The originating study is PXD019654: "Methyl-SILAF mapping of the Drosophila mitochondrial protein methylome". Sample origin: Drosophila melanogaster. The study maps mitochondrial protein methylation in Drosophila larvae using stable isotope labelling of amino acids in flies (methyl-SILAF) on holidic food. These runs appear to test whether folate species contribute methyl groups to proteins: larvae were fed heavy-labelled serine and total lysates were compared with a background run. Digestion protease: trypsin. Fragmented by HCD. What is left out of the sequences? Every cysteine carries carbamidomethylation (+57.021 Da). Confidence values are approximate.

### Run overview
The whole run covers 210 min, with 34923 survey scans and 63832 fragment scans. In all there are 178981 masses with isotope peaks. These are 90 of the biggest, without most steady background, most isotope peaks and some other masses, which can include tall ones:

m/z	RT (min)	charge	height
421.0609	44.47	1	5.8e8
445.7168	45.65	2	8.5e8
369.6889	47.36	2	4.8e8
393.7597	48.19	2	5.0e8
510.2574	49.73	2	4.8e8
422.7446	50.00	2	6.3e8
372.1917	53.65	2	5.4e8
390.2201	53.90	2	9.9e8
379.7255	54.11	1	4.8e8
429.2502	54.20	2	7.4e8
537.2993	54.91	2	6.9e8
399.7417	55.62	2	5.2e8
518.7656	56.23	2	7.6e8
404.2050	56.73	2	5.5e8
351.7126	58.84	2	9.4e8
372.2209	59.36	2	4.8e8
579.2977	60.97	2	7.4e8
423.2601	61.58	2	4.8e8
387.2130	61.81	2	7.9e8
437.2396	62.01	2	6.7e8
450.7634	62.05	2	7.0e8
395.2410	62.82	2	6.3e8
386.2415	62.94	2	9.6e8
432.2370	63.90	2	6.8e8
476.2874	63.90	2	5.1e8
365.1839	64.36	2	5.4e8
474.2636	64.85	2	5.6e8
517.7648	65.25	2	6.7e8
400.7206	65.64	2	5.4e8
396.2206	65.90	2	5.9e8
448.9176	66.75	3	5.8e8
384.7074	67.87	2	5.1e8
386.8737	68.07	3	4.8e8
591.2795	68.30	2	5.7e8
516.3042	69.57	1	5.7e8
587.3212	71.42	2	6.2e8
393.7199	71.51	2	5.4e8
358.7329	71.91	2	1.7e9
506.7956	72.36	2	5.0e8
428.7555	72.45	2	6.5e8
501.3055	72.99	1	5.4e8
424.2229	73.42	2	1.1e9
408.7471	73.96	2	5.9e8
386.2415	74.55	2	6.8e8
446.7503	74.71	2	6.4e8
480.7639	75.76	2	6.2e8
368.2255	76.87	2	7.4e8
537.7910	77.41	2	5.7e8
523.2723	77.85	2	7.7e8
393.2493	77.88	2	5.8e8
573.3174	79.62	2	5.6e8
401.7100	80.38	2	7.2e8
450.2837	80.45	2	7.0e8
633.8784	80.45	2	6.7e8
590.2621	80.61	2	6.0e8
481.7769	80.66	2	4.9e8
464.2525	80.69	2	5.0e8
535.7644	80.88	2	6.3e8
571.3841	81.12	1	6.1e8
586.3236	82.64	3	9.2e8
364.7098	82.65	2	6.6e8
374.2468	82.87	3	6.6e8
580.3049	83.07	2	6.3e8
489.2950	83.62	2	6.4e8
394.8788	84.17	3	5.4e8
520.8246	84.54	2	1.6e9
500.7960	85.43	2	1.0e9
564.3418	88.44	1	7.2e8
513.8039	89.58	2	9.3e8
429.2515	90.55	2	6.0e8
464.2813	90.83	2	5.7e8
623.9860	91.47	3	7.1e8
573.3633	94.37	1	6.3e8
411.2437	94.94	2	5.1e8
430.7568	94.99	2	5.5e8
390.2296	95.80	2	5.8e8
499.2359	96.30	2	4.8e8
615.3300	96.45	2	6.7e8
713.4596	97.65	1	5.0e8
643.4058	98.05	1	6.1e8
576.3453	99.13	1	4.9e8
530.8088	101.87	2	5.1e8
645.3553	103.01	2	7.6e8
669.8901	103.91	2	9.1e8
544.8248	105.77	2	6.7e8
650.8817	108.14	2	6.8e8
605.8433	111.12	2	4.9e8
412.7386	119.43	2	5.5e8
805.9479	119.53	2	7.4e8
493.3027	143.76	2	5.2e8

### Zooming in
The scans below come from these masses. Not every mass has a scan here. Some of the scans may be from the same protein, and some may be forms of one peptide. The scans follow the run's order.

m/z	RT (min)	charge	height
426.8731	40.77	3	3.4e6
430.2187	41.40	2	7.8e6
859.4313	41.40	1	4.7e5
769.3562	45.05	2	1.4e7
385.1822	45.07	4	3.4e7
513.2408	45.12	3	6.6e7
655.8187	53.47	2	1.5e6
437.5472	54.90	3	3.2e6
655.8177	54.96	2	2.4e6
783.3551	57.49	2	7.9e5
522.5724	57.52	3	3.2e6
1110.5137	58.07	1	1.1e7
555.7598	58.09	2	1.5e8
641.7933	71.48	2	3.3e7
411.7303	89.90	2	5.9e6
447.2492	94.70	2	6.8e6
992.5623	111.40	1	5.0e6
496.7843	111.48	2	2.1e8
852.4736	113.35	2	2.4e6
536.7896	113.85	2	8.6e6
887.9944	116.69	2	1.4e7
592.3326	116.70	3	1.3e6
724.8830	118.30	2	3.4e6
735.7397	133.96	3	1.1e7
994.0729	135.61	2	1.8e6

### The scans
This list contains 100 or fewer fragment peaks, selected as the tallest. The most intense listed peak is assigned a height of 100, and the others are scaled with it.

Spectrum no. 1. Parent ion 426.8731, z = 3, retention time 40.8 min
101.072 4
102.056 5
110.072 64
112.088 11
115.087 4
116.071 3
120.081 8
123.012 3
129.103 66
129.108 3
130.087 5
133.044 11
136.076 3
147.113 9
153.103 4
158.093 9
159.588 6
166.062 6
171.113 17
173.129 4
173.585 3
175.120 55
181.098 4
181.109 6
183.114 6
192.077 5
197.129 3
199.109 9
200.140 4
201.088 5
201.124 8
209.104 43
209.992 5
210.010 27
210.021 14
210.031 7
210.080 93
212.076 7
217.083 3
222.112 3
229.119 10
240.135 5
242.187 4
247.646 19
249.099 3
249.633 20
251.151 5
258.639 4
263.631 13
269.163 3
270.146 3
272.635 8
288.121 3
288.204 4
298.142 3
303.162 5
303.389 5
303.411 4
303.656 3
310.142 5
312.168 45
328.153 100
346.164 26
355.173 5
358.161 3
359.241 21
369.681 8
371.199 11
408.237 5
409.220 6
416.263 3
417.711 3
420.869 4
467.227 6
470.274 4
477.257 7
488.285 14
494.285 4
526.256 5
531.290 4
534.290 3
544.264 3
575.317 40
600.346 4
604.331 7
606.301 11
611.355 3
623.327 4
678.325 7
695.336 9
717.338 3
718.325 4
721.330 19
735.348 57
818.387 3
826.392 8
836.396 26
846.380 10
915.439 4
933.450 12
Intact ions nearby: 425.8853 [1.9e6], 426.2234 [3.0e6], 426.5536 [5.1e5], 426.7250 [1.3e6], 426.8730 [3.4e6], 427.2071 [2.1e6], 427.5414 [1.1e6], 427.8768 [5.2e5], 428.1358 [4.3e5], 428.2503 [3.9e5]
Labelled peaks: {"102.06": "Imm-E", "110.07": "Imm-H", "112.09": "Imm-R-NH3", "133.04": "Imm-C(cam)", "158.09": "y1-NH3", "171.11": "internal-PT-CO", "173.59": "b3++", "175.12": "y1", "181.10": "internal-PT-H2O", "181.11": "a2", "199.11": "internal-PT", "201.09": "internal-EA", "209.10": "b2", "217.08": "internal-SE", "222.11": "b4++", "263.63": "b5-H2O++", "272.64": "b5++", "288.12": "internal-SEA", "288.20": "y2", "328.15": "b3-H2O", "346.16": "b3", "359.24": "y3", "420.87": "precursor-H2O+++", "467.23": "y8++", "470.27": "y4-H2O", "488.29": "y4", "526.26": "b5-H2O", "544.26": "b5", "575.32": "y5", "717.34": "y6-H2O", "718.33": "y6-NH3", "735.35": "y6", "818.39": "y7-H2O", "836.40": "y7", "915.44": "y8-H2O", "933.45": "y8"}
Proposed peptides: {"HAHPTCSEALR": "very strong"}
Protein: Dihydrolipoyl dehydrogenase (Dld, Q9VVL7)

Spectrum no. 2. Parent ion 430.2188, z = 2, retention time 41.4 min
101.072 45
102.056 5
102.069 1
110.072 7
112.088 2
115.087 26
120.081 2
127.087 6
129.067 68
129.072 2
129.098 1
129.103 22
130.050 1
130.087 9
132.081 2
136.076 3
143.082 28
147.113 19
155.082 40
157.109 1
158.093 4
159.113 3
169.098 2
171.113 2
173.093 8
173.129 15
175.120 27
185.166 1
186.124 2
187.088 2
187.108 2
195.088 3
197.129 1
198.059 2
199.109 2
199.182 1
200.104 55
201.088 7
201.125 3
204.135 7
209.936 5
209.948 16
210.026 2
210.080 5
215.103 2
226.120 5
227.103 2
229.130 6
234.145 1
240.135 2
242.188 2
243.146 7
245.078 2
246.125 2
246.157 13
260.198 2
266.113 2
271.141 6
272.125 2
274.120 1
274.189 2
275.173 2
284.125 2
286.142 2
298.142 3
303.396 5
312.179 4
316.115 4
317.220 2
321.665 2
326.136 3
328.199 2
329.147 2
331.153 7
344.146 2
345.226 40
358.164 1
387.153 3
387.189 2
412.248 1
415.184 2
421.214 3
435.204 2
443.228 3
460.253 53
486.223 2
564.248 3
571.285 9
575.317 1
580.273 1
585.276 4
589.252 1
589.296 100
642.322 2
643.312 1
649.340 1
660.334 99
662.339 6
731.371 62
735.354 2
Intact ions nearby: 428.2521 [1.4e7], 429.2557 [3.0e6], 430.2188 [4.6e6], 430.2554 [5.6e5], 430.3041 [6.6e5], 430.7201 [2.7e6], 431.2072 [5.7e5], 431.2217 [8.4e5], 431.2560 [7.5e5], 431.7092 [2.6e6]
Labelled peaks: {"101.07": "a2", "102.06": "Imm-E", "112.09": "Imm-R-NH3", "115.09": "internal-AA-CO", "129.07": "b2", "143.08": "internal-AA", "157.11": "y1-H2O", "158.09": "y1-NH3", "171.11": "internal-VA", "173.09": "internal-AE-CO", "175.12": "y1", "187.11": "internal-DV-CO", "200.10": "b3", "201.09": "internal-AE", "215.10": "internal-DV", "229.13": "y2-NH3", "243.15": "a4", "245.08": "internal-ED", "246.16": "y2", "271.14": "b4", "272.13": "internal-AAE", "286.14": "internal-DVA", "316.12": "internal-AED", "321.67": "y6-H2O++", "326.14": "internal-EDV-H2O", "328.20": "y3-NH3", "344.15": "internal-EDV", "345.23": "y3", "387.15": "internal-AAED", "415.18": "internal-AEDV", "421.21": "precursor-H2O++", "443.23": "y4-NH3", "460.25": "y4", "571.29": "y5-H2O", "589.30": "y5", "642.32": "y6-H2O", "643.31": "y6-NH3", "660.33": "y6", "731.37": "y7"}
Proposed peptides: {"GAAAEDVAR": "very strong"}
Protein: Dihydrolipoyl dehydrogenase (Dld, Q9VVL7)

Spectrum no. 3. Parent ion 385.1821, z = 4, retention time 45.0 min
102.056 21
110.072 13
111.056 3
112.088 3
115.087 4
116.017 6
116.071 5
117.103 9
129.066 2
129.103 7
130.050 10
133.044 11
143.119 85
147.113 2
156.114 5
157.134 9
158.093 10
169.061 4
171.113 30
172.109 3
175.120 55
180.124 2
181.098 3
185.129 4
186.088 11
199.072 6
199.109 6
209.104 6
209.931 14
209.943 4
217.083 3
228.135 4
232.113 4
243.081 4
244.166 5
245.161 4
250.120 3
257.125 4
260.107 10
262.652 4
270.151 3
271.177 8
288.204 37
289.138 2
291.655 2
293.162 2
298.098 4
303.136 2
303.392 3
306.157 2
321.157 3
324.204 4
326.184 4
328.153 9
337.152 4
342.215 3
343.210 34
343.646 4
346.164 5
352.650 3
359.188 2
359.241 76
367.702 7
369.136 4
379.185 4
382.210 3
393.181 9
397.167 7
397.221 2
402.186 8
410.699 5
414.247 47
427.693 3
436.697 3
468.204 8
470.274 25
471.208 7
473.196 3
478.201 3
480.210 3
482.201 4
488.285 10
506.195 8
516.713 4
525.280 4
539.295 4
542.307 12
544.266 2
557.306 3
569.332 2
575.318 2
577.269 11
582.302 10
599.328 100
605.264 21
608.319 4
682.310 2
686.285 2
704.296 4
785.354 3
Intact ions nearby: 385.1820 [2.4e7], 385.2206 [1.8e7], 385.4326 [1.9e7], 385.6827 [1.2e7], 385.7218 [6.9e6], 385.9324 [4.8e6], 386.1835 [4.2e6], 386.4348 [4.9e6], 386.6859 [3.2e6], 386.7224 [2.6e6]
Against scan 1, the neutral mass is about 259.10 Da heavier. Shared peaks include scan 1's y1, y2, y3, y4 and y5. Shifted by that mass, divided by the ion's charge: that scan's b2 to 468.20 (b4 here), b3 to 605.26 (b5 here), b3++ to 303.14 (b5++ here), b5++ to 402.19 (b7++ here).
Labelled peaks: {"102.06": "Imm-E", "110.07": "Imm-H", "112.09": "Imm-R-NH3", "133.04": "Imm-C(cam)", "158.09": "y1-NH3", "175.12": "y1", "180.12": "y3++", "232.11": "a2", "260.11": "b2", "271.18": "y2-NH3", "288.20": "y2", "303.14": "b5++", "306.16": "internal-AHP", "342.22": "y3-NH3", "346.16": "internal-HAH", "359.24": "y3", "369.14": "internal-CHA", "393.18": "b7-H2O++", "397.17": "b3", "402.19": "b7++", "468.20": "b4", "470.27": "y4-H2O", "473.20": "b8-H2O++", "482.20": "b8++", "488.29": "y4", "506.20": "internal-CHAH", "516.71": "b9-H2O++", "557.31": "y5-H2O", "575.32": "y5", "577.27": "a5", "605.26": "b5", "785.35": "b7-H2O"}
Proposed peptides: {"VCHAHPTCSEALR": "very strong"}
Protein: Dihydrolipoyl dehydrogenase (Dld, Q9VVL7)

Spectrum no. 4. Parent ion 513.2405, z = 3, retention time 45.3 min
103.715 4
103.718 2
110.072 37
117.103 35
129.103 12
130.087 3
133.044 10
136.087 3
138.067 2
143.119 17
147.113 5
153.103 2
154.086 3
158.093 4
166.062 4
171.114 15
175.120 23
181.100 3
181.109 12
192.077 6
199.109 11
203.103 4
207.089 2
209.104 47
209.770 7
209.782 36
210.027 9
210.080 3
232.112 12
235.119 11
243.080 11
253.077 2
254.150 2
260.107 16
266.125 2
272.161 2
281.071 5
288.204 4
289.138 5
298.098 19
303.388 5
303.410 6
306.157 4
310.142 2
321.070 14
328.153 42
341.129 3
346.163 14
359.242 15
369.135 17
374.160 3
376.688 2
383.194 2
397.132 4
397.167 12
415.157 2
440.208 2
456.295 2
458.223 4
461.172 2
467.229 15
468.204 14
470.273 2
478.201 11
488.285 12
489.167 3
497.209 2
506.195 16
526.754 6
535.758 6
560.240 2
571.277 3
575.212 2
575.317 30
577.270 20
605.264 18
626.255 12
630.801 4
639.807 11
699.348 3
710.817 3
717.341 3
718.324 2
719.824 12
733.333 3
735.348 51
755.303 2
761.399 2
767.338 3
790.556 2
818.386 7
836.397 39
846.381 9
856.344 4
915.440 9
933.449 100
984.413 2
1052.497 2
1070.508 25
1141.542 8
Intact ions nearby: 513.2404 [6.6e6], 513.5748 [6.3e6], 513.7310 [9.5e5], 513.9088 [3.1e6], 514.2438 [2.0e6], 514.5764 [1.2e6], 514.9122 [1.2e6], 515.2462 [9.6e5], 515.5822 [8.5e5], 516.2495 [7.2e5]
The same neutral mass as scan 3, in a different charge state and at about the same time. Shared peaks include that scan's b3, b4, b5, y1, y2, y3, y4 and y5.
Labelled peaks: {"110.07": "Imm-H", "133.04": "Imm-C(cam)", "158.09": "y1-NH3", "171.11": "internal-PT-CO", "175.12": "y1", "181.10": "internal-PT-H2O", "181.11": "internal-HA-CO", "199.11": "internal-PT", "209.10": "internal-HA", "232.11": "a2", "235.12": "internal-HP", "260.11": "b2", "288.20": "y2", "298.10": "internal-CH", "306.16": "internal-AHP", "346.16": "internal-HAH", "359.24": "y3", "369.14": "internal-CHA", "397.17": "b3", "440.21": "a4", "458.22": "y8-H2O++", "467.23": "y8++", "468.20": "b4", "470.27": "y4-H2O", "488.29": "y4", "506.20": "internal-CHAH", "526.75": "y9-H2O++", "535.76": "y9++", "571.28": "y10++", "575.21": "internal-PTCSE", "575.32": "y5", "577.27": "a5", "605.26": "b5", "630.80": "y11-H2O++", "639.81": "y11++", "710.82": "y12-H2O++", "717.34": "y6-H2O", "718.32": "y6-NH3", "719.82": "y12++", "735.35": "y6", "818.39": "y7-H2O", "836.40": "y7", "915.44": "y8-H2O", "933.45": "y8", "1052.50": "y9-H2O", "1070.51": "y9", "1141.54": "y10"}
Proposed peptides: {"VCHAHPTCSEALR": "very strong"}
Protein: Dihydrolipoyl dehydrogenase (Dld, Q9VVL7)

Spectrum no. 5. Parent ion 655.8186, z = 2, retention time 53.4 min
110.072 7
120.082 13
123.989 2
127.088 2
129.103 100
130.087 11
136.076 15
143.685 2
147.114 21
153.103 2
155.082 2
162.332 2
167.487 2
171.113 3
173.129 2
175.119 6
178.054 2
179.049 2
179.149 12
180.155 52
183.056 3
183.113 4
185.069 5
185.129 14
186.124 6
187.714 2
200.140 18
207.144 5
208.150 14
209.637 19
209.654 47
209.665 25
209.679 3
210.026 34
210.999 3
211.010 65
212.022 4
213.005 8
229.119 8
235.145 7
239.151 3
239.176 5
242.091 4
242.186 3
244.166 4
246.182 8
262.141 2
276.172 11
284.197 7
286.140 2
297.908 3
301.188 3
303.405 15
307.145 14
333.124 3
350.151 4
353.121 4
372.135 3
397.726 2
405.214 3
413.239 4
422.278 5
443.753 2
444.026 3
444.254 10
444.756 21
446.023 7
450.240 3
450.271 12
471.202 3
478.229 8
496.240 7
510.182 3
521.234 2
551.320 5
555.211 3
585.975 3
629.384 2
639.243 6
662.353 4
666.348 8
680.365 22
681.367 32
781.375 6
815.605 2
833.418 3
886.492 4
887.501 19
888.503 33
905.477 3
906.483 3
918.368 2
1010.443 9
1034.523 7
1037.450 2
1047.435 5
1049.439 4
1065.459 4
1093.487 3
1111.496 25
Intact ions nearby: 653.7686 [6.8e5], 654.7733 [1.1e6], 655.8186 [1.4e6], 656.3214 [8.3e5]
Labelled peaks: {"120.08": "Imm-F", "129.10": "y1-H2O", "130.09": "y1-NH3", "147.11": "y1", "183.11": "b2-NH3", "200.14": "b2", "246.18": "y2", "301.19": "b3", "450.27": "y4", "666.35": "y6", "781.38": "y7", "918.37": "b9", "1010.44": "y9", "1037.45": "a10", "1047.44": "b10-H2O", "1065.46": "b10", "1093.49": "y10-H2O", "1111.50": "y10"}
Proposed peptides: {"AKTN(+0.98)NDTDGFVK": "weak", "AKTNN(+0.98)DTDGFVK": "weak"}
Same sequence; the site is what is uncertain.
Protein: Dihydrolipoyl dehydrogenase (Dld, Q9VVL7)

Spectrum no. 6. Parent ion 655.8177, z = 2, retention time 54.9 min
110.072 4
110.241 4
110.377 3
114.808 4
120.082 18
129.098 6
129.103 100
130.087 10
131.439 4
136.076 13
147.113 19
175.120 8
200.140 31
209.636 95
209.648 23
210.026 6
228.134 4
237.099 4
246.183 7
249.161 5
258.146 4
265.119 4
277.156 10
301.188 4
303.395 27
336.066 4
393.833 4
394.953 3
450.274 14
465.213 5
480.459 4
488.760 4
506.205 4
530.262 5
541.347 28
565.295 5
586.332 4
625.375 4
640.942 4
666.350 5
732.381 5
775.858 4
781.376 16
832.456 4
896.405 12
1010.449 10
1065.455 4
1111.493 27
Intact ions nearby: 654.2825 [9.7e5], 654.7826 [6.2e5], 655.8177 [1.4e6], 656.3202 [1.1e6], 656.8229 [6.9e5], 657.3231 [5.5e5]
Labelled peaks: {"120.08": "Imm-F", "129.10": "y1-H2O", "130.09": "y1-NH3", "147.11": "y1", "200.14": "b2", "246.18": "y2", "301.19": "b3", "450.27": "y4", "530.26": "b5", "565.30": "y5", "666.35": "y6", "781.38": "y7", "896.41": "y8", "1010.45": "y9", "1065.46": "b10", "1111.49": "y10"}
Proposed peptides: {"AKTNN(+0.98)DTDGFVK": "very strong"}
Protein: Dihydrolipoyl dehydrogenase (Dld, Q9VVL7)

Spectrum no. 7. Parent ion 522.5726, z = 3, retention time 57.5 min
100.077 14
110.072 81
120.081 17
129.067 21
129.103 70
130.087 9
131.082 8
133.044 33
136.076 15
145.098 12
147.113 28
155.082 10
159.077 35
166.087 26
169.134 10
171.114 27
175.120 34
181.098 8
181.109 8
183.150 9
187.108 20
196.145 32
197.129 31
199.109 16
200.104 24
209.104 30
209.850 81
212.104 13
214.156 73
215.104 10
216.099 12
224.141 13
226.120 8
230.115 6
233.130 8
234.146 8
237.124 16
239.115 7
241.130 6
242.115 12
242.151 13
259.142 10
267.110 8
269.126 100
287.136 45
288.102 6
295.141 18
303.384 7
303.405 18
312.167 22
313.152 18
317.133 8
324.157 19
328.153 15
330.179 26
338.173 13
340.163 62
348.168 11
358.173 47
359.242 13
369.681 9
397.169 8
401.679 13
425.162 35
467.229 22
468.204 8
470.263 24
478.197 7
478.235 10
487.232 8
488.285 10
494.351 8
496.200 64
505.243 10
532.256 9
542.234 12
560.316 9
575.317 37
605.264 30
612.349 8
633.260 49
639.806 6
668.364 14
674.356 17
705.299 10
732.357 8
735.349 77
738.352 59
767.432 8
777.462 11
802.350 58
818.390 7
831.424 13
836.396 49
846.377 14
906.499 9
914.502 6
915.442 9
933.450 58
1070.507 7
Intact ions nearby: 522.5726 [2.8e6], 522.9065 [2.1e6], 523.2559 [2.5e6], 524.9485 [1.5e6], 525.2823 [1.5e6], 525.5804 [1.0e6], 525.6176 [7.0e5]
Compared with scan 4, the neutral mass is about 28.00 Da heavier. Shared peaks include scan 4's y4, y5, y6, y7, y8, y8++, y9 and y11++. Shifted by that mass: that scan's b2 to 288.10, b3 to 425.16, b4 to 496.20, b5 to 633.26.
Labelled peaks: {"100.08": "a1", "110.07": "Imm-H", "133.04": "Imm-C(cam)", "175.12": "y1", "288.10": "b2", "317.13": "b5++", "359.24": "y3", "397.17": "a3", "425.16": "b3", "467.23": "y8++", "468.20": "a4", "488.29": "y4", "496.20": "b4", "575.32": "y5", "605.26": "a5", "633.26": "b5", "639.81": "y11++", "735.35": "y6", "818.39": "y7-H2O", "836.40": "y7", "915.44": "y8-H2O", "933.45": "y8", "1070.51": "y9"}
Proposed peptides: {"(+27.99)-VCHAHPTCSEALR": "strong"}
Protein: Dihydrolipoyl dehydrogenase (Dld, Q9VVL7)

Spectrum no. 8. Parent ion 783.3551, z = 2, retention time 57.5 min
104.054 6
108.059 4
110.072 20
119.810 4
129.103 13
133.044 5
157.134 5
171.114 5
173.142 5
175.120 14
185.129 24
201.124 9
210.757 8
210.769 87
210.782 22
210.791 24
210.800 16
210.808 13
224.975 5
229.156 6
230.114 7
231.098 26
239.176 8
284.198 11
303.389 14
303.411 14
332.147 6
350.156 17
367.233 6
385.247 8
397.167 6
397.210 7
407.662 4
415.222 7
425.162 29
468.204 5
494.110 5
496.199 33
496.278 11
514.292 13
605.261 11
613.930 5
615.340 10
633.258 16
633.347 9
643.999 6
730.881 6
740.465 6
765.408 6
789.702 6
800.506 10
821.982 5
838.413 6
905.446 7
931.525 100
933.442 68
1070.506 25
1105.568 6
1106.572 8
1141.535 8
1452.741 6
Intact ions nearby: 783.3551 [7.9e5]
Labelled peaks: {"110.07": "Imm-H", "133.04": "Imm-C(cam)", "175.12": "y1", "397.17": "a3", "425.16": "b3", "468.20": "a4", "496.20": "b4", "605.26": "a5", "633.26": "b5", "933.44": "y8", "1070.51": "y9", "1141.54": "y10"}
Proposed peptides: {"(+27.99)-VCHAHPTCSEALR": "very weak"}
Protein: Dihydrolipoyl dehydrogenase (Dld, Q9VVL7), if the peptide is right

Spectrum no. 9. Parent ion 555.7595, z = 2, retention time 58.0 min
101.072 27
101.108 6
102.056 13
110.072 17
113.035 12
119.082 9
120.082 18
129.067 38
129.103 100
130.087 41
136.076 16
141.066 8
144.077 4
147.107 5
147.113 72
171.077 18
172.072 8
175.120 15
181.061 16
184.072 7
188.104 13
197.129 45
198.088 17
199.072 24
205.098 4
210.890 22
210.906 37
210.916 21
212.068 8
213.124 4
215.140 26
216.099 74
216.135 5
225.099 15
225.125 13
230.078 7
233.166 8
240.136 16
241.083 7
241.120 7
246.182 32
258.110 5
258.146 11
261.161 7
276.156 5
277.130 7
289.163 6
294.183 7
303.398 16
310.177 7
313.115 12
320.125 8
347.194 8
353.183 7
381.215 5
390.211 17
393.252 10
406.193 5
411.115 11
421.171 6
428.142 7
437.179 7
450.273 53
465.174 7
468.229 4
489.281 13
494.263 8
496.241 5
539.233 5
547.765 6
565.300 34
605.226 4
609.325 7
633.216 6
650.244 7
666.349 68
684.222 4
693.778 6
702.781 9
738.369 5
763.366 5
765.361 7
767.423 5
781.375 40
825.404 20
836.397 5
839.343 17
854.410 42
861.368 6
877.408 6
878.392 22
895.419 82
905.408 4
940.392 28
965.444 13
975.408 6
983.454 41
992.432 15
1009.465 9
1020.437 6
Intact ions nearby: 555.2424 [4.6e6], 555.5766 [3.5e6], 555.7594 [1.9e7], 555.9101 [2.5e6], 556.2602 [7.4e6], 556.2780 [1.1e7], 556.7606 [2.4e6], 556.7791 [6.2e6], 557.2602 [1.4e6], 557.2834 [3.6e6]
Compared with scan 6, the neutral mass is about 200.12 Da lighter. Shared peaks include that scan's y1, y2, y4, y5, y6 and y7.
Labelled peaks: {"101.11": "Imm-K", "120.08": "Imm-F", "129.10": "y1-H2O", "130.09": "y1-NH3", "147.11": "y1", "188.10": "a2", "198.09": "b2-H2O", "199.07": "b2-NH3", "216.10": "b2", "246.18": "y2", "313.12": "b3-NH3", "320.13": "internal-DGF", "393.25": "y3", "421.17": "internal-TDGF", "428.14": "b4-NH3", "450.27": "y4", "565.30": "y5", "666.35": "y6", "763.37": "y7-H2O", "781.38": "y7", "877.41": "y8-H2O", "878.39": "y8-NH3", "895.42": "y8", "992.43": "y9-NH3", "1009.47": "y9"}
Proposed peptides: {"TNNDTDGFVK": "very strong"}
Protein: Dihydrolipoyl dehydrogenase (Dld, Q9VVL7)

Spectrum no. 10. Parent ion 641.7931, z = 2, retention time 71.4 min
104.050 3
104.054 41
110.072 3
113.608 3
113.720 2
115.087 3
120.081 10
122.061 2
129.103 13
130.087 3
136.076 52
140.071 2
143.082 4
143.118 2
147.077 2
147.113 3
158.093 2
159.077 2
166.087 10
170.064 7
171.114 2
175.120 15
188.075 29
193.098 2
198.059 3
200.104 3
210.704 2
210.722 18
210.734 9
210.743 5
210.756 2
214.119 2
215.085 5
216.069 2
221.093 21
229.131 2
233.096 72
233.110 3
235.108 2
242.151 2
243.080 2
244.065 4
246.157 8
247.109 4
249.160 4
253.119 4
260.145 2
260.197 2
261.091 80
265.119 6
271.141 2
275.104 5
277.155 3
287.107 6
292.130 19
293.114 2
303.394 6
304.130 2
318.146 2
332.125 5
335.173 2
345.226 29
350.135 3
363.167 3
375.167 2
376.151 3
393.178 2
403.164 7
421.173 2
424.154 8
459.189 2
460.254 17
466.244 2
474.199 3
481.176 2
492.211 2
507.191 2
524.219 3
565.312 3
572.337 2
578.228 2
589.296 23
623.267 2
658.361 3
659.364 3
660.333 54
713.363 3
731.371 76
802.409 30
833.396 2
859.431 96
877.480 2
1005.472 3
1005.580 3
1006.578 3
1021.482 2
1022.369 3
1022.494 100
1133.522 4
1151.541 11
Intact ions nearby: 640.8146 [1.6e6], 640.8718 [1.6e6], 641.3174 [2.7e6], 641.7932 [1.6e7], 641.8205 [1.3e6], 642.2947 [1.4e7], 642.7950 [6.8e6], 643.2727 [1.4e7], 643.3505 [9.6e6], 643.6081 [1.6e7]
Compared with scan 2, the neutral mass is about 423.15 Da heavier. Recurring here: that scan's y1, y2, y3, y4, y5, y6 and y7.
Labelled peaks: {"104.05": "Imm-M", "115.09": "internal-AA-CO", "136.08": "Imm-Y", "143.08": "internal-AA", "143.12": "internal-VA-CO", "158.09": "y1-NH3", "171.11": "internal-VA", "175.12": "y1", "193.10": "internal-YG-CO", "200.10": "internal-GAA", "214.12": "internal-AAA", "221.09": "internal-YG", "229.13": "y2-NH3", "233.10": "a2", "243.08": "b2-H2O", "246.16": "y2", "261.09": "b2", "265.12": "internal-EY-CO", "271.14": "internal-GAAA", "275.10": "internal-EY-H2O", "292.13": "internal-YGA", "293.11": "internal-EY", "332.13": "internal-EYG-H2O", "345.23": "y3", "350.14": "internal-EYG", "363.17": "internal-YGAA", "421.17": "internal-EYGA", "424.15": "b3", "460.25": "y4", "481.18": "b4", "589.30": "y5", "660.33": "y6", "713.36": "y7-H2O", "731.37": "y7", "802.41": "y8", "859.43": "y9", "1005.47": "y10-NH3", "1022.49": "y10", "1133.52": "y11-H2O", "1151.54": "y11"}
Proposed peptides: {"MEYGAAAEDVAR": "very strong"}
Protein: Dihydrolipoyl dehydrogenase (Dld, Q9VVL7)

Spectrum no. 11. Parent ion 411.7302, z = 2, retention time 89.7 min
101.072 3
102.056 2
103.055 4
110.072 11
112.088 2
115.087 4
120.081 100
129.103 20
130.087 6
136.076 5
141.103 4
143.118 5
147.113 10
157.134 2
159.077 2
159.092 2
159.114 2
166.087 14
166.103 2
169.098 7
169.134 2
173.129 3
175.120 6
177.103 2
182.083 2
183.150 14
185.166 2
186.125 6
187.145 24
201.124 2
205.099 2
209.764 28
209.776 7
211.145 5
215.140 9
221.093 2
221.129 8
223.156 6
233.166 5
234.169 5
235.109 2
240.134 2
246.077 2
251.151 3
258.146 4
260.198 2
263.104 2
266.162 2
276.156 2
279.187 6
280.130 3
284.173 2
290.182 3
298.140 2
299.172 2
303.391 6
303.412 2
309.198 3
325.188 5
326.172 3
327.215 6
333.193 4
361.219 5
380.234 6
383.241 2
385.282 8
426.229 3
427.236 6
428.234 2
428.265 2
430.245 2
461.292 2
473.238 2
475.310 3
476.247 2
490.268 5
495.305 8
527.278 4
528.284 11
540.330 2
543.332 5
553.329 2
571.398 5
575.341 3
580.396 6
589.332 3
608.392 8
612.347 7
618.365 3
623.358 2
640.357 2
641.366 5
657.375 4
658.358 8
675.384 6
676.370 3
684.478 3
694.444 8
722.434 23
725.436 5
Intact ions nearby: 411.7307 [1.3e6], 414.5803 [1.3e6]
Labelled peaks: {"120.08": "Imm-F", "166.09": "y1", "177.10": "a2", "205.10": "b2", "263.10": "y2-NH3", "280.13": "y2", "325.19": "internal-PIN", "333.19": "b3", "430.25": "b4", "473.24": "y4-NH3", "490.27": "y4", "543.33": "b5", "618.37": "y5", "657.38": "b6", "658.36": "y6-NH3", "675.38": "y6"}
Proposed peptides: {"FGKPINF": "moderate"}
Protein: Dihydrolipoyl dehydrogenase (Dld, Q9VVL7), if the peptide is right

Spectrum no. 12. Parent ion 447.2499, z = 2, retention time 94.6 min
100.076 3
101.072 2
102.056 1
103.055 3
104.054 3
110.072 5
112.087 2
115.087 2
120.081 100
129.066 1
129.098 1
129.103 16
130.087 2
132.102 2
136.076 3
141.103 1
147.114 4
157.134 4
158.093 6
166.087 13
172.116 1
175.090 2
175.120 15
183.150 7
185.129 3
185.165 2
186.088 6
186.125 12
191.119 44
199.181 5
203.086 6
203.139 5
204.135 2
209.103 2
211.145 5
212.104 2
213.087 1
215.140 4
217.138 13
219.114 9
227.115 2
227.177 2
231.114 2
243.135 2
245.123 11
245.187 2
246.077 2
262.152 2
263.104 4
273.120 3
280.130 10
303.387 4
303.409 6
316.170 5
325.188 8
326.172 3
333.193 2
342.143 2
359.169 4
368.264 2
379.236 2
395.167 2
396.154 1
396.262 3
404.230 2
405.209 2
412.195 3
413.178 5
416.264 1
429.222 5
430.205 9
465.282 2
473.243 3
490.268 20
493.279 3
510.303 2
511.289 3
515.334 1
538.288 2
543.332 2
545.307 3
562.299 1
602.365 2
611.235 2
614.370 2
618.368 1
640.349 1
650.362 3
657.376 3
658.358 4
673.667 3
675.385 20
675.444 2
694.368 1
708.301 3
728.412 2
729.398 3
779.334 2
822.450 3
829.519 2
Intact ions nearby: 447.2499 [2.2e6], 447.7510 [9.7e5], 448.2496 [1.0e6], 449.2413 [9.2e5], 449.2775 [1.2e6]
Labelled peaks: {"120.08": "Imm-F", "166.09": "y1", "183.15": "internal-PI-CO", "186.13": "internal-GK", "191.12": "a2", "211.15": "internal-PI", "219.11": "b2", "263.10": "y2-NH3", "280.13": "y2", "325.19": "internal-PIN", "333.19": "internal-FGK", "396.26": "internal-GKPI", "404.23": "b4", "473.24": "y4-NH3", "490.27": "y4", "614.37": "b6", "618.37": "y5", "658.36": "y6-NH3", "675.39": "y6", "728.41": "b7", "822.45": "y7"}
Proposed peptides: {"AFGKPINF": "very strong"}
Protein: Dihydrolipoyl dehydrogenase (Dld, Q9VVL7)

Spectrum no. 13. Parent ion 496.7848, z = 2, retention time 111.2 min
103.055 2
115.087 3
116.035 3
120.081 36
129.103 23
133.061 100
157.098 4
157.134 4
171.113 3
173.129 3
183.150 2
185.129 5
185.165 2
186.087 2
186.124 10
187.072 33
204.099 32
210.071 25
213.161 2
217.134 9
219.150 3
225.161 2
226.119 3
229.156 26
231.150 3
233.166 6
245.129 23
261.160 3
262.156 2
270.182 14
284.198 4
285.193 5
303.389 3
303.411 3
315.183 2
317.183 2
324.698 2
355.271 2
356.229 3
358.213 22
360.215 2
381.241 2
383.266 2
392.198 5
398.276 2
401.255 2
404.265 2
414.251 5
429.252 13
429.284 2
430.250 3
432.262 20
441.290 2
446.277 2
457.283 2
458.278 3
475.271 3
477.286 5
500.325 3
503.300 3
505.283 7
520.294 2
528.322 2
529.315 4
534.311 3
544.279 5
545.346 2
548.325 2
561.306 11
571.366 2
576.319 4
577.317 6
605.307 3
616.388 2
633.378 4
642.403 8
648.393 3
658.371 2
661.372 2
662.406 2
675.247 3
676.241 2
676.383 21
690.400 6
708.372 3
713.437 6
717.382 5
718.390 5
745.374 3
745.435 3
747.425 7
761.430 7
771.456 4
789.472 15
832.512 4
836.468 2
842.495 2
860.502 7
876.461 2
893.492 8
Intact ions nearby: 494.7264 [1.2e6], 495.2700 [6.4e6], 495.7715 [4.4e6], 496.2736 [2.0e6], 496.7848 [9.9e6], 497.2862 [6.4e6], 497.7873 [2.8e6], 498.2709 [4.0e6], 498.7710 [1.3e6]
Labelled peaks: {"116.04": "y1-NH3", "120.08": "Imm-F", "129.10": "a2", "133.06": "y1", "157.10": "b2", "157.13": "internal-LA-CO", "185.13": "internal-LA", "186.09": "y2-H2O", "186.12": "internal-GK", "187.07": "y2-NH3", "204.10": "y2", "217.13": "internal-FP-CO", "233.17": "internal-FL-CO", "245.13": "internal-FP", "261.16": "internal-FL", "285.19": "b3", "317.18": "y3", "358.21": "internal-PFL", "392.20": "internal-FPF", "404.27": "a4", "414.25": "b4-H2O", "429.25": "internal-PFLA", "432.26": "b4", "505.28": "internal-FPFL", "520.29": "internal-KFPF", "529.32": "b5", "544.28": "y5-NH3", "561.31": "y5", "648.39": "a6", "658.37": "b6-H2O", "676.38": "b6", "708.37": "y6", "771.46": "b7-H2O", "789.47": "b7", "832.51": "a8", "836.47": "y7", "842.50": "b8-H2O", "860.50": "b8", "876.46": "y8-NH3", "893.49": "y8"}
Proposed peptides: {"VGKFPFLAN": "very strong"}
Protein: Dihydrolipoyl dehydrogenase (Dld, Q9VVL7)

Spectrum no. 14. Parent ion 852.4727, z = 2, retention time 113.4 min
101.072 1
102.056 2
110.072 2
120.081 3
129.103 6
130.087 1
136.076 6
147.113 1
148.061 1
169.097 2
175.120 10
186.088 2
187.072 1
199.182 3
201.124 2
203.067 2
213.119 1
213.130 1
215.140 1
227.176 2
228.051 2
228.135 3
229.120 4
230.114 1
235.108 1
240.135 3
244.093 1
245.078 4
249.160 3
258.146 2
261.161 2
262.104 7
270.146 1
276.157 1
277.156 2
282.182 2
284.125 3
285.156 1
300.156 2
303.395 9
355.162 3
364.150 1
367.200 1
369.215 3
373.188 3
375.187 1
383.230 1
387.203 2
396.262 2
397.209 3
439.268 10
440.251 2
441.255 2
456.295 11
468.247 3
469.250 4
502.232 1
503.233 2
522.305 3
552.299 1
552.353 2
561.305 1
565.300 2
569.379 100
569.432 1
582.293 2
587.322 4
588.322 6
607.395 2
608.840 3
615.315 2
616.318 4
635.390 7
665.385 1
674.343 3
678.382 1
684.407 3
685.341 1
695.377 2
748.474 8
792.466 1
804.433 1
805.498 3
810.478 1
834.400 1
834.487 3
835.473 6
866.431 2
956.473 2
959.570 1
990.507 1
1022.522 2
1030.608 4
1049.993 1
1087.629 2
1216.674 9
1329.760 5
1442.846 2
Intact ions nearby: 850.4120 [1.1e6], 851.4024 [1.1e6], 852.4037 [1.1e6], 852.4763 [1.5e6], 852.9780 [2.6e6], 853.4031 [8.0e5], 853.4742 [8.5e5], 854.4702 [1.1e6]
Labelled peaks: {"102.06": "Imm-E", "110.07": "Imm-H", "148.06": "y1", "186.09": "internal-GAG", "199.18": "a2", "227.18": "b2", "244.09": "y2-H2O", "245.08": "y2-NH3", "262.10": "y2", "300.16": "internal-GEL", "375.19": "y3", "522.31": "b5", "607.40": "a6", "608.84": "b13++", "635.39": "b6", "665.39": "b14++", "674.34": "y6", "748.47": "b7", "805.50": "b8", "956.47": "y10", "959.57": "b10", "1030.61": "b11", "1087.63": "b12", "1216.67": "b13", "1329.76": "b14", "1442.85": "b15"}
Proposed peptides: {"ILGTHIIGPGAGELINE": "very strong"}
Protein: Dihydrolipoyl dehydrogenase (Dld, Q9VVL7)

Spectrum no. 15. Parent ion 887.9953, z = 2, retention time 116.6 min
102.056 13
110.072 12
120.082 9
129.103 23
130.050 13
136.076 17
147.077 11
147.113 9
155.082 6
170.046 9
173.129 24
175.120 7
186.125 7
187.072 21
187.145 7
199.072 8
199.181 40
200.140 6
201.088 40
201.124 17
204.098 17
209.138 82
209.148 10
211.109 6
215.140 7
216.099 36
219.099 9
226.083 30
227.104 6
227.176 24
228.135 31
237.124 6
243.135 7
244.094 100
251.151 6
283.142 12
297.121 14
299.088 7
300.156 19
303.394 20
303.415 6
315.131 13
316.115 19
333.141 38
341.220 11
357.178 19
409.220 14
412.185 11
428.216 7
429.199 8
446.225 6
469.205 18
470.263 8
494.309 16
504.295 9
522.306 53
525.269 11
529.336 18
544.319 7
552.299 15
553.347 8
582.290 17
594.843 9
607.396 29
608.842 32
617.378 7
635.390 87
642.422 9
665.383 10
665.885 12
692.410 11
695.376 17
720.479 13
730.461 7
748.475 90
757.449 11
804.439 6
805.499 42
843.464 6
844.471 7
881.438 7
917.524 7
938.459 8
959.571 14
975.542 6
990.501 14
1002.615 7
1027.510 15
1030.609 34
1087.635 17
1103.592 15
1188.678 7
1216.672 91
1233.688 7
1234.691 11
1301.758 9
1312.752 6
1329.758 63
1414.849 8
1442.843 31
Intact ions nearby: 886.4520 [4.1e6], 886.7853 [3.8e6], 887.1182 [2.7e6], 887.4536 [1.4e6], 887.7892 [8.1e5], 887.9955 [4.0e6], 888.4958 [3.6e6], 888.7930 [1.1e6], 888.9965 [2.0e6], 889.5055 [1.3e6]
Against scan 14, this peptide measures about 71.05 Da heavier. Shared peaks include scan 14's b10, b11, b12, b13, b13++, b14, b14++ and b15. Shifted by that mass: scan 14's y2 to 333.14 (y3 here), y3 to 446.23 (y4 here), y10 to 1027.51 (y11 here).
Labelled peaks: {"102.06": "Imm-E", "110.07": "Imm-H", "155.08": "internal-GP", "187.07": "internal-GE", "199.18": "a2", "200.14": "internal-IN-CO", "201.09": "y2-H2O", "215.14": "internal-EL-CO", "216.10": "internal-NE-CO", "219.10": "y2", "226.08": "internal-NE-H2O", "227.18": "b2", "228.14": "internal-IN", "243.14": "internal-EL", "244.09": "internal-NE", "251.15": "internal-HI", "283.14": "internal-GPGA", "300.16": "internal-GEL", "315.13": "y3-H2O", "316.12": "y3-NH3", "333.14": "y3", "341.22": "internal-LIN", "357.18": "internal-INE", "409.22": "internal-LGTH", "412.19": "internal-PGAGE", "428.22": "y4-H2O", "429.20": "y4-NH3", "446.23": "y4", "470.26": "internal-ELIN", "494.31": "a5", "504.30": "b5-H2O", "522.31": "b5", "525.27": "internal-PGAGEL", "544.32": "b12++", "607.40": "a6", "608.84": "b13++", "617.38": "b6-H2O", "635.39": "b6", "665.38": "b14++", "665.89": "b14++ 13C", "720.48": "a7", "730.46": "b7-H2O", "748.48": "b7", "805.50": "b8", "843.46": "b17++", "959.57": "b10", "1002.62": "a11", "1027.51": "y11", "1030.61": "b11", "1087.64": "b12", "1188.68": "a13", "1216.67": "b13", "1301.76": "a14", "1329.76": "b14", "1414.85": "a15", "1442.84": "b15"}
Proposed peptides: {"ILGTHIIGPGAGELINEA": "very strong"}
Protein: Dihydrolipoyl dehydrogenase (Dld, Q9VVL7)

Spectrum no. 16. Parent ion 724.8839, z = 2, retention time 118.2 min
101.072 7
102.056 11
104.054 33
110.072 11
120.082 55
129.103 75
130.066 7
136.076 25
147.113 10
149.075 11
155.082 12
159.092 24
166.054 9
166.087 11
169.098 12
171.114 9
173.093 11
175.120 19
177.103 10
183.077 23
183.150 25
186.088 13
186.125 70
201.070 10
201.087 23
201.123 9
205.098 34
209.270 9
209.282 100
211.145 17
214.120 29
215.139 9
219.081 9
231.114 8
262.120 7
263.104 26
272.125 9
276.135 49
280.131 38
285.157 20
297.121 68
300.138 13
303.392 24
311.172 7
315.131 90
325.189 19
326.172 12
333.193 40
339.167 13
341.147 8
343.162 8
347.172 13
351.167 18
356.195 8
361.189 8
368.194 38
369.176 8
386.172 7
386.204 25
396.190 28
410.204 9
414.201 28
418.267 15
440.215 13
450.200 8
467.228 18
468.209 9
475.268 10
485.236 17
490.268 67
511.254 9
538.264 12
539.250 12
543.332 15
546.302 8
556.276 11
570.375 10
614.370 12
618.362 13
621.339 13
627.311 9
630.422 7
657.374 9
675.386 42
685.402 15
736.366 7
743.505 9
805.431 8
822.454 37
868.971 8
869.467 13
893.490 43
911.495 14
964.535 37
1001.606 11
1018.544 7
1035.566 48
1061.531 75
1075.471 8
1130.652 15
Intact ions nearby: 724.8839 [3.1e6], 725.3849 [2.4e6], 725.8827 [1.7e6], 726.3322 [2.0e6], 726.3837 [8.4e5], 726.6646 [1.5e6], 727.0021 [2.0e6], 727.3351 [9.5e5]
Compared with scan 12, the neutral mass is about 555.27 Da heavier. Recurring here: that scan's y1, y2, y4, y5, y6 and y7.
Labelled peaks: {"102.06": "a1", "120.08": "Imm-F", "166.09": "y1", "173.09": "a2", "183.08": "b2-H2O", "201.09": "b2", "214.12": "internal-AAA", "262.12": "y2-H2O", "263.10": "y2-NH3", "276.14": "internal-AFG", "280.13": "y2", "285.16": "internal-ANV", "297.12": "b3-H2O", "315.13": "b3", "325.19": "internal-PIN", "333.19": "internal-FGK", "347.17": "internal-AAFG", "356.20": "internal-ANVA", "361.19": "internal-AAAF", "386.20": "a4", "396.19": "b4-H2O", "414.20": "b4", "467.23": "b5-H2O", "468.21": "b5-NH3", "485.24": "b5", "490.27": "y4", "538.26": "b6-H2O", "539.25": "b6-NH3", "556.28": "b6", "618.36": "y5", "627.31": "b7", "675.39": "y6", "805.43": "y7-NH3", "822.45": "y7", "893.49": "y8", "964.54": "y9", "1018.54": "y10-NH3", "1035.57": "y10"}
Proposed peptides: {"EANVAAAFGKPINF": "very strong"}
Protein: Dihydrolipoyl dehydrogenase (Dld, Q9VVL7)

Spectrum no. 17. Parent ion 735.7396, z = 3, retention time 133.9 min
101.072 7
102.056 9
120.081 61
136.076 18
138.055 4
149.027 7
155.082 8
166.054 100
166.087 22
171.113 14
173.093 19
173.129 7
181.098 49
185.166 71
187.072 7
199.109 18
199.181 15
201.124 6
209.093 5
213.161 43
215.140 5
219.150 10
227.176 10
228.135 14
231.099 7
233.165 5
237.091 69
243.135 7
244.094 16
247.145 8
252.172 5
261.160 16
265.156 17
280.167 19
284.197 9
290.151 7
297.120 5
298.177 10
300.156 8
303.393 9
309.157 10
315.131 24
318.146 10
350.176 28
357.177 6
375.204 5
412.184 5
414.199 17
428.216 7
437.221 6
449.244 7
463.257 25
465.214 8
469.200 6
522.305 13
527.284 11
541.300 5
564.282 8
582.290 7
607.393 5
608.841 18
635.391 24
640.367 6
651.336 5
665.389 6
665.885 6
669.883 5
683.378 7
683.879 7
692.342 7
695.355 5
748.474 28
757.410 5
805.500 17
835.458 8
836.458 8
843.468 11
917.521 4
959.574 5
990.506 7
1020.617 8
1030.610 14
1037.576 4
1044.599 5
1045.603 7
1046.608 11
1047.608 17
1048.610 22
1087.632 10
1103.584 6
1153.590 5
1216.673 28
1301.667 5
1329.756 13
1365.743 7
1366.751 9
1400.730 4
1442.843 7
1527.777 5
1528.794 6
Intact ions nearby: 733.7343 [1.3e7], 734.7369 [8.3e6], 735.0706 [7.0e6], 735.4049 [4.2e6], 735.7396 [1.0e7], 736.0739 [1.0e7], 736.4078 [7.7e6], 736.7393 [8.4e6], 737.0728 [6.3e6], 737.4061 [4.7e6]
Relative to scan 15, this peptide measures about 430.22 Da heavier. Recurring here: scan 15's b11, b12, b13, b13++, b14, b14++, b15 and b17++.
Labelled peaks: {"102.06": "Imm-E", "166.05": "y1", "173.09": "y2-CH4SO", "199.18": "a2", "227.18": "b2", "237.09": "y2", "284.20": "b3", "297.12": "internal-NEA-H2O", "300.16": "internal-GEL", "315.13": "internal-NEA", "350.18": "y3", "357.18": "internal-INE", "412.18": "internal-PGAGE", "414.20": "internal-NEAV", "428.22": "internal-INEA", "449.24": "y4", "522.31": "b5", "607.39": "a6", "608.84": "b13++", "635.39": "b6", "665.39": "b14++", "665.89": "b14++ 13C", "748.47": "b7", "805.50": "b8", "843.47": "b17++", "959.57": "b10", "1030.61": "b11", "1087.63": "b12", "1216.67": "b13", "1329.76": "b14", "1442.84": "b15"}
Proposed peptides: {"ILGTHIIGPGAGELINEAVLAM(+15.99)": "very strong"}
Protein: Dihydrolipoyl dehydrogenase (Dld, Q9VVL7)

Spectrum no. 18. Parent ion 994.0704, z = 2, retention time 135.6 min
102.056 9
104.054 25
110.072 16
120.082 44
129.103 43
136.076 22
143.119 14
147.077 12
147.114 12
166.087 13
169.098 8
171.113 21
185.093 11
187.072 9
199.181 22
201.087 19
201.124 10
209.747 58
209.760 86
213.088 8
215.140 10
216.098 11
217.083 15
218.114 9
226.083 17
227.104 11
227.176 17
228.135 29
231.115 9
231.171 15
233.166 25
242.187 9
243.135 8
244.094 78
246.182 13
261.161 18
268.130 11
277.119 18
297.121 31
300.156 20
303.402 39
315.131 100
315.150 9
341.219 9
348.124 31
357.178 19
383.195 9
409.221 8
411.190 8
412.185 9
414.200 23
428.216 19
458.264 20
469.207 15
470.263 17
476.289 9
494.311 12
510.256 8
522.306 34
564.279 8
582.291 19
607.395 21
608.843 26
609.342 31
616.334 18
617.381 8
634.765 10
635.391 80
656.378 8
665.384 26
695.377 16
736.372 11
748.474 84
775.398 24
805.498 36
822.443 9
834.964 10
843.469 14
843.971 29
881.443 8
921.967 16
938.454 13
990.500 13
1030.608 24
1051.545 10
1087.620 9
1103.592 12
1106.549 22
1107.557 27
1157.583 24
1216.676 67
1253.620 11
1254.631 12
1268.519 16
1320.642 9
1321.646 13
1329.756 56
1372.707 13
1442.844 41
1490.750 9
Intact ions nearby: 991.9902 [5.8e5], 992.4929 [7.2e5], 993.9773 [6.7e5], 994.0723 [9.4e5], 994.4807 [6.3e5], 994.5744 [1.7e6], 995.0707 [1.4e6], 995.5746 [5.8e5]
Compared with scan 15, this peptide measures about 212.15 Da heavier. Shared peaks include that scan's b8, b11, b13, b13++, b14, b14++, b15 and b17++.
Labelled peaks: {"102.06": "Imm-E", "110.07": "Imm-H", "199.18": "a2", "227.18": "b2", "231.17": "y2", "297.12": "internal-NEA-H2O", "300.16": "internal-GEL", "315.13": "internal-NEA", "341.22": "internal-LIN", "357.18": "internal-INE", "409.22": "internal-LGTH", "412.19": "internal-PGAGE", "414.20": "internal-NEAV", "428.22": "internal-INEA", "470.26": "internal-ELIN", "494.31": "a5", "522.31": "b5", "607.40": "a6", "608.84": "b13++", "609.34": "b13++ 13C", "617.38": "b6-H2O", "635.39": "b6", "656.38": "b14-H2O++", "665.38": "b14++", "748.47": "b7", "805.50": "b8", "834.96": "b17-NH3++", "843.47": "b17++", "1030.61": "b11", "1216.68": "b13", "1329.76": "b14", "1442.84": "b15"}
Proposed peptides: {"ILGTHIIGPGAGELINEAVL": "very strong"}
Protein: Dihydrolipoyl dehydrogenase (Dld, Q9VVL7)

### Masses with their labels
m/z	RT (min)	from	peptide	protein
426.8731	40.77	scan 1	HAHPTCSEALR	Dld
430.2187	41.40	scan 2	GAAAEDVAR	Dld
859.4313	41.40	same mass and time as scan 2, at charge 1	GAAAEDVAR	Dld
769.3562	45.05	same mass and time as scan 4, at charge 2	VCHAHPTCSEALR	Dld
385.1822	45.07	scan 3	VCHAHPTCSEALR	Dld
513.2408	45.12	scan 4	VCHAHPTCSEALR	Dld
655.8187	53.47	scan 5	AKTN(+0.98)NDTDGFVK (site uncertain)	Dld
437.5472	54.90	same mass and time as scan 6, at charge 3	AKTNN(+0.98)DTDGFVK	Dld
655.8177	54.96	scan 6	AKTNN(+0.98)DTDGFVK	Dld
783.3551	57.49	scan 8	(+27.99)-VCHAHPTCSEALR (only a guess)	Dld, if the peptide is right
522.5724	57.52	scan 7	(+27.99)-VCHAHPTCSEALR	Dld
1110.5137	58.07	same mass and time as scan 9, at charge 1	TNNDTDGFVK	Dld
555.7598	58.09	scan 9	TNNDTDGFVK	Dld
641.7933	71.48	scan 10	MEYGAAAEDVAR	Dld
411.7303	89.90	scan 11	FGKPINF (uncertain)	Dld, if the peptide is right
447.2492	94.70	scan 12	AFGKPINF	Dld
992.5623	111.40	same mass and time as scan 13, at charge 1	VGKFPFLAN	Dld
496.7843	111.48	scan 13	VGKFPFLAN	Dld
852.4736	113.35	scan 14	ILGTHIIGPGAGELINE	Dld
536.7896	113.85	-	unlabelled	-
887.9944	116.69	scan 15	ILGTHIIGPGAGELINEA	Dld
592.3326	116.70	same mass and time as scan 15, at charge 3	ILGTHIIGPGAGELINEA	Dld
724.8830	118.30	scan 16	EANVAAAFGKPINF	Dld
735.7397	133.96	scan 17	ILGTHIIGPGAGELINEAVLAM(+15.99)	Dld
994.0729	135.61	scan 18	ILGTHIIGPGAGELINEAVL	Dld

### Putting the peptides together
- Scans 1, 2, 3, 4, 5, 6, 7, 9, 10, 12, 13, 14, 15, 16, 17 and 18: 13 peptides of Dihydrolipoyl dehydrogenase (Dld, Q9VVL7). These scans cover residues 413-421, 424-435 and 445-504 of its 504 residues. Scans 8 and 11 may belong here too.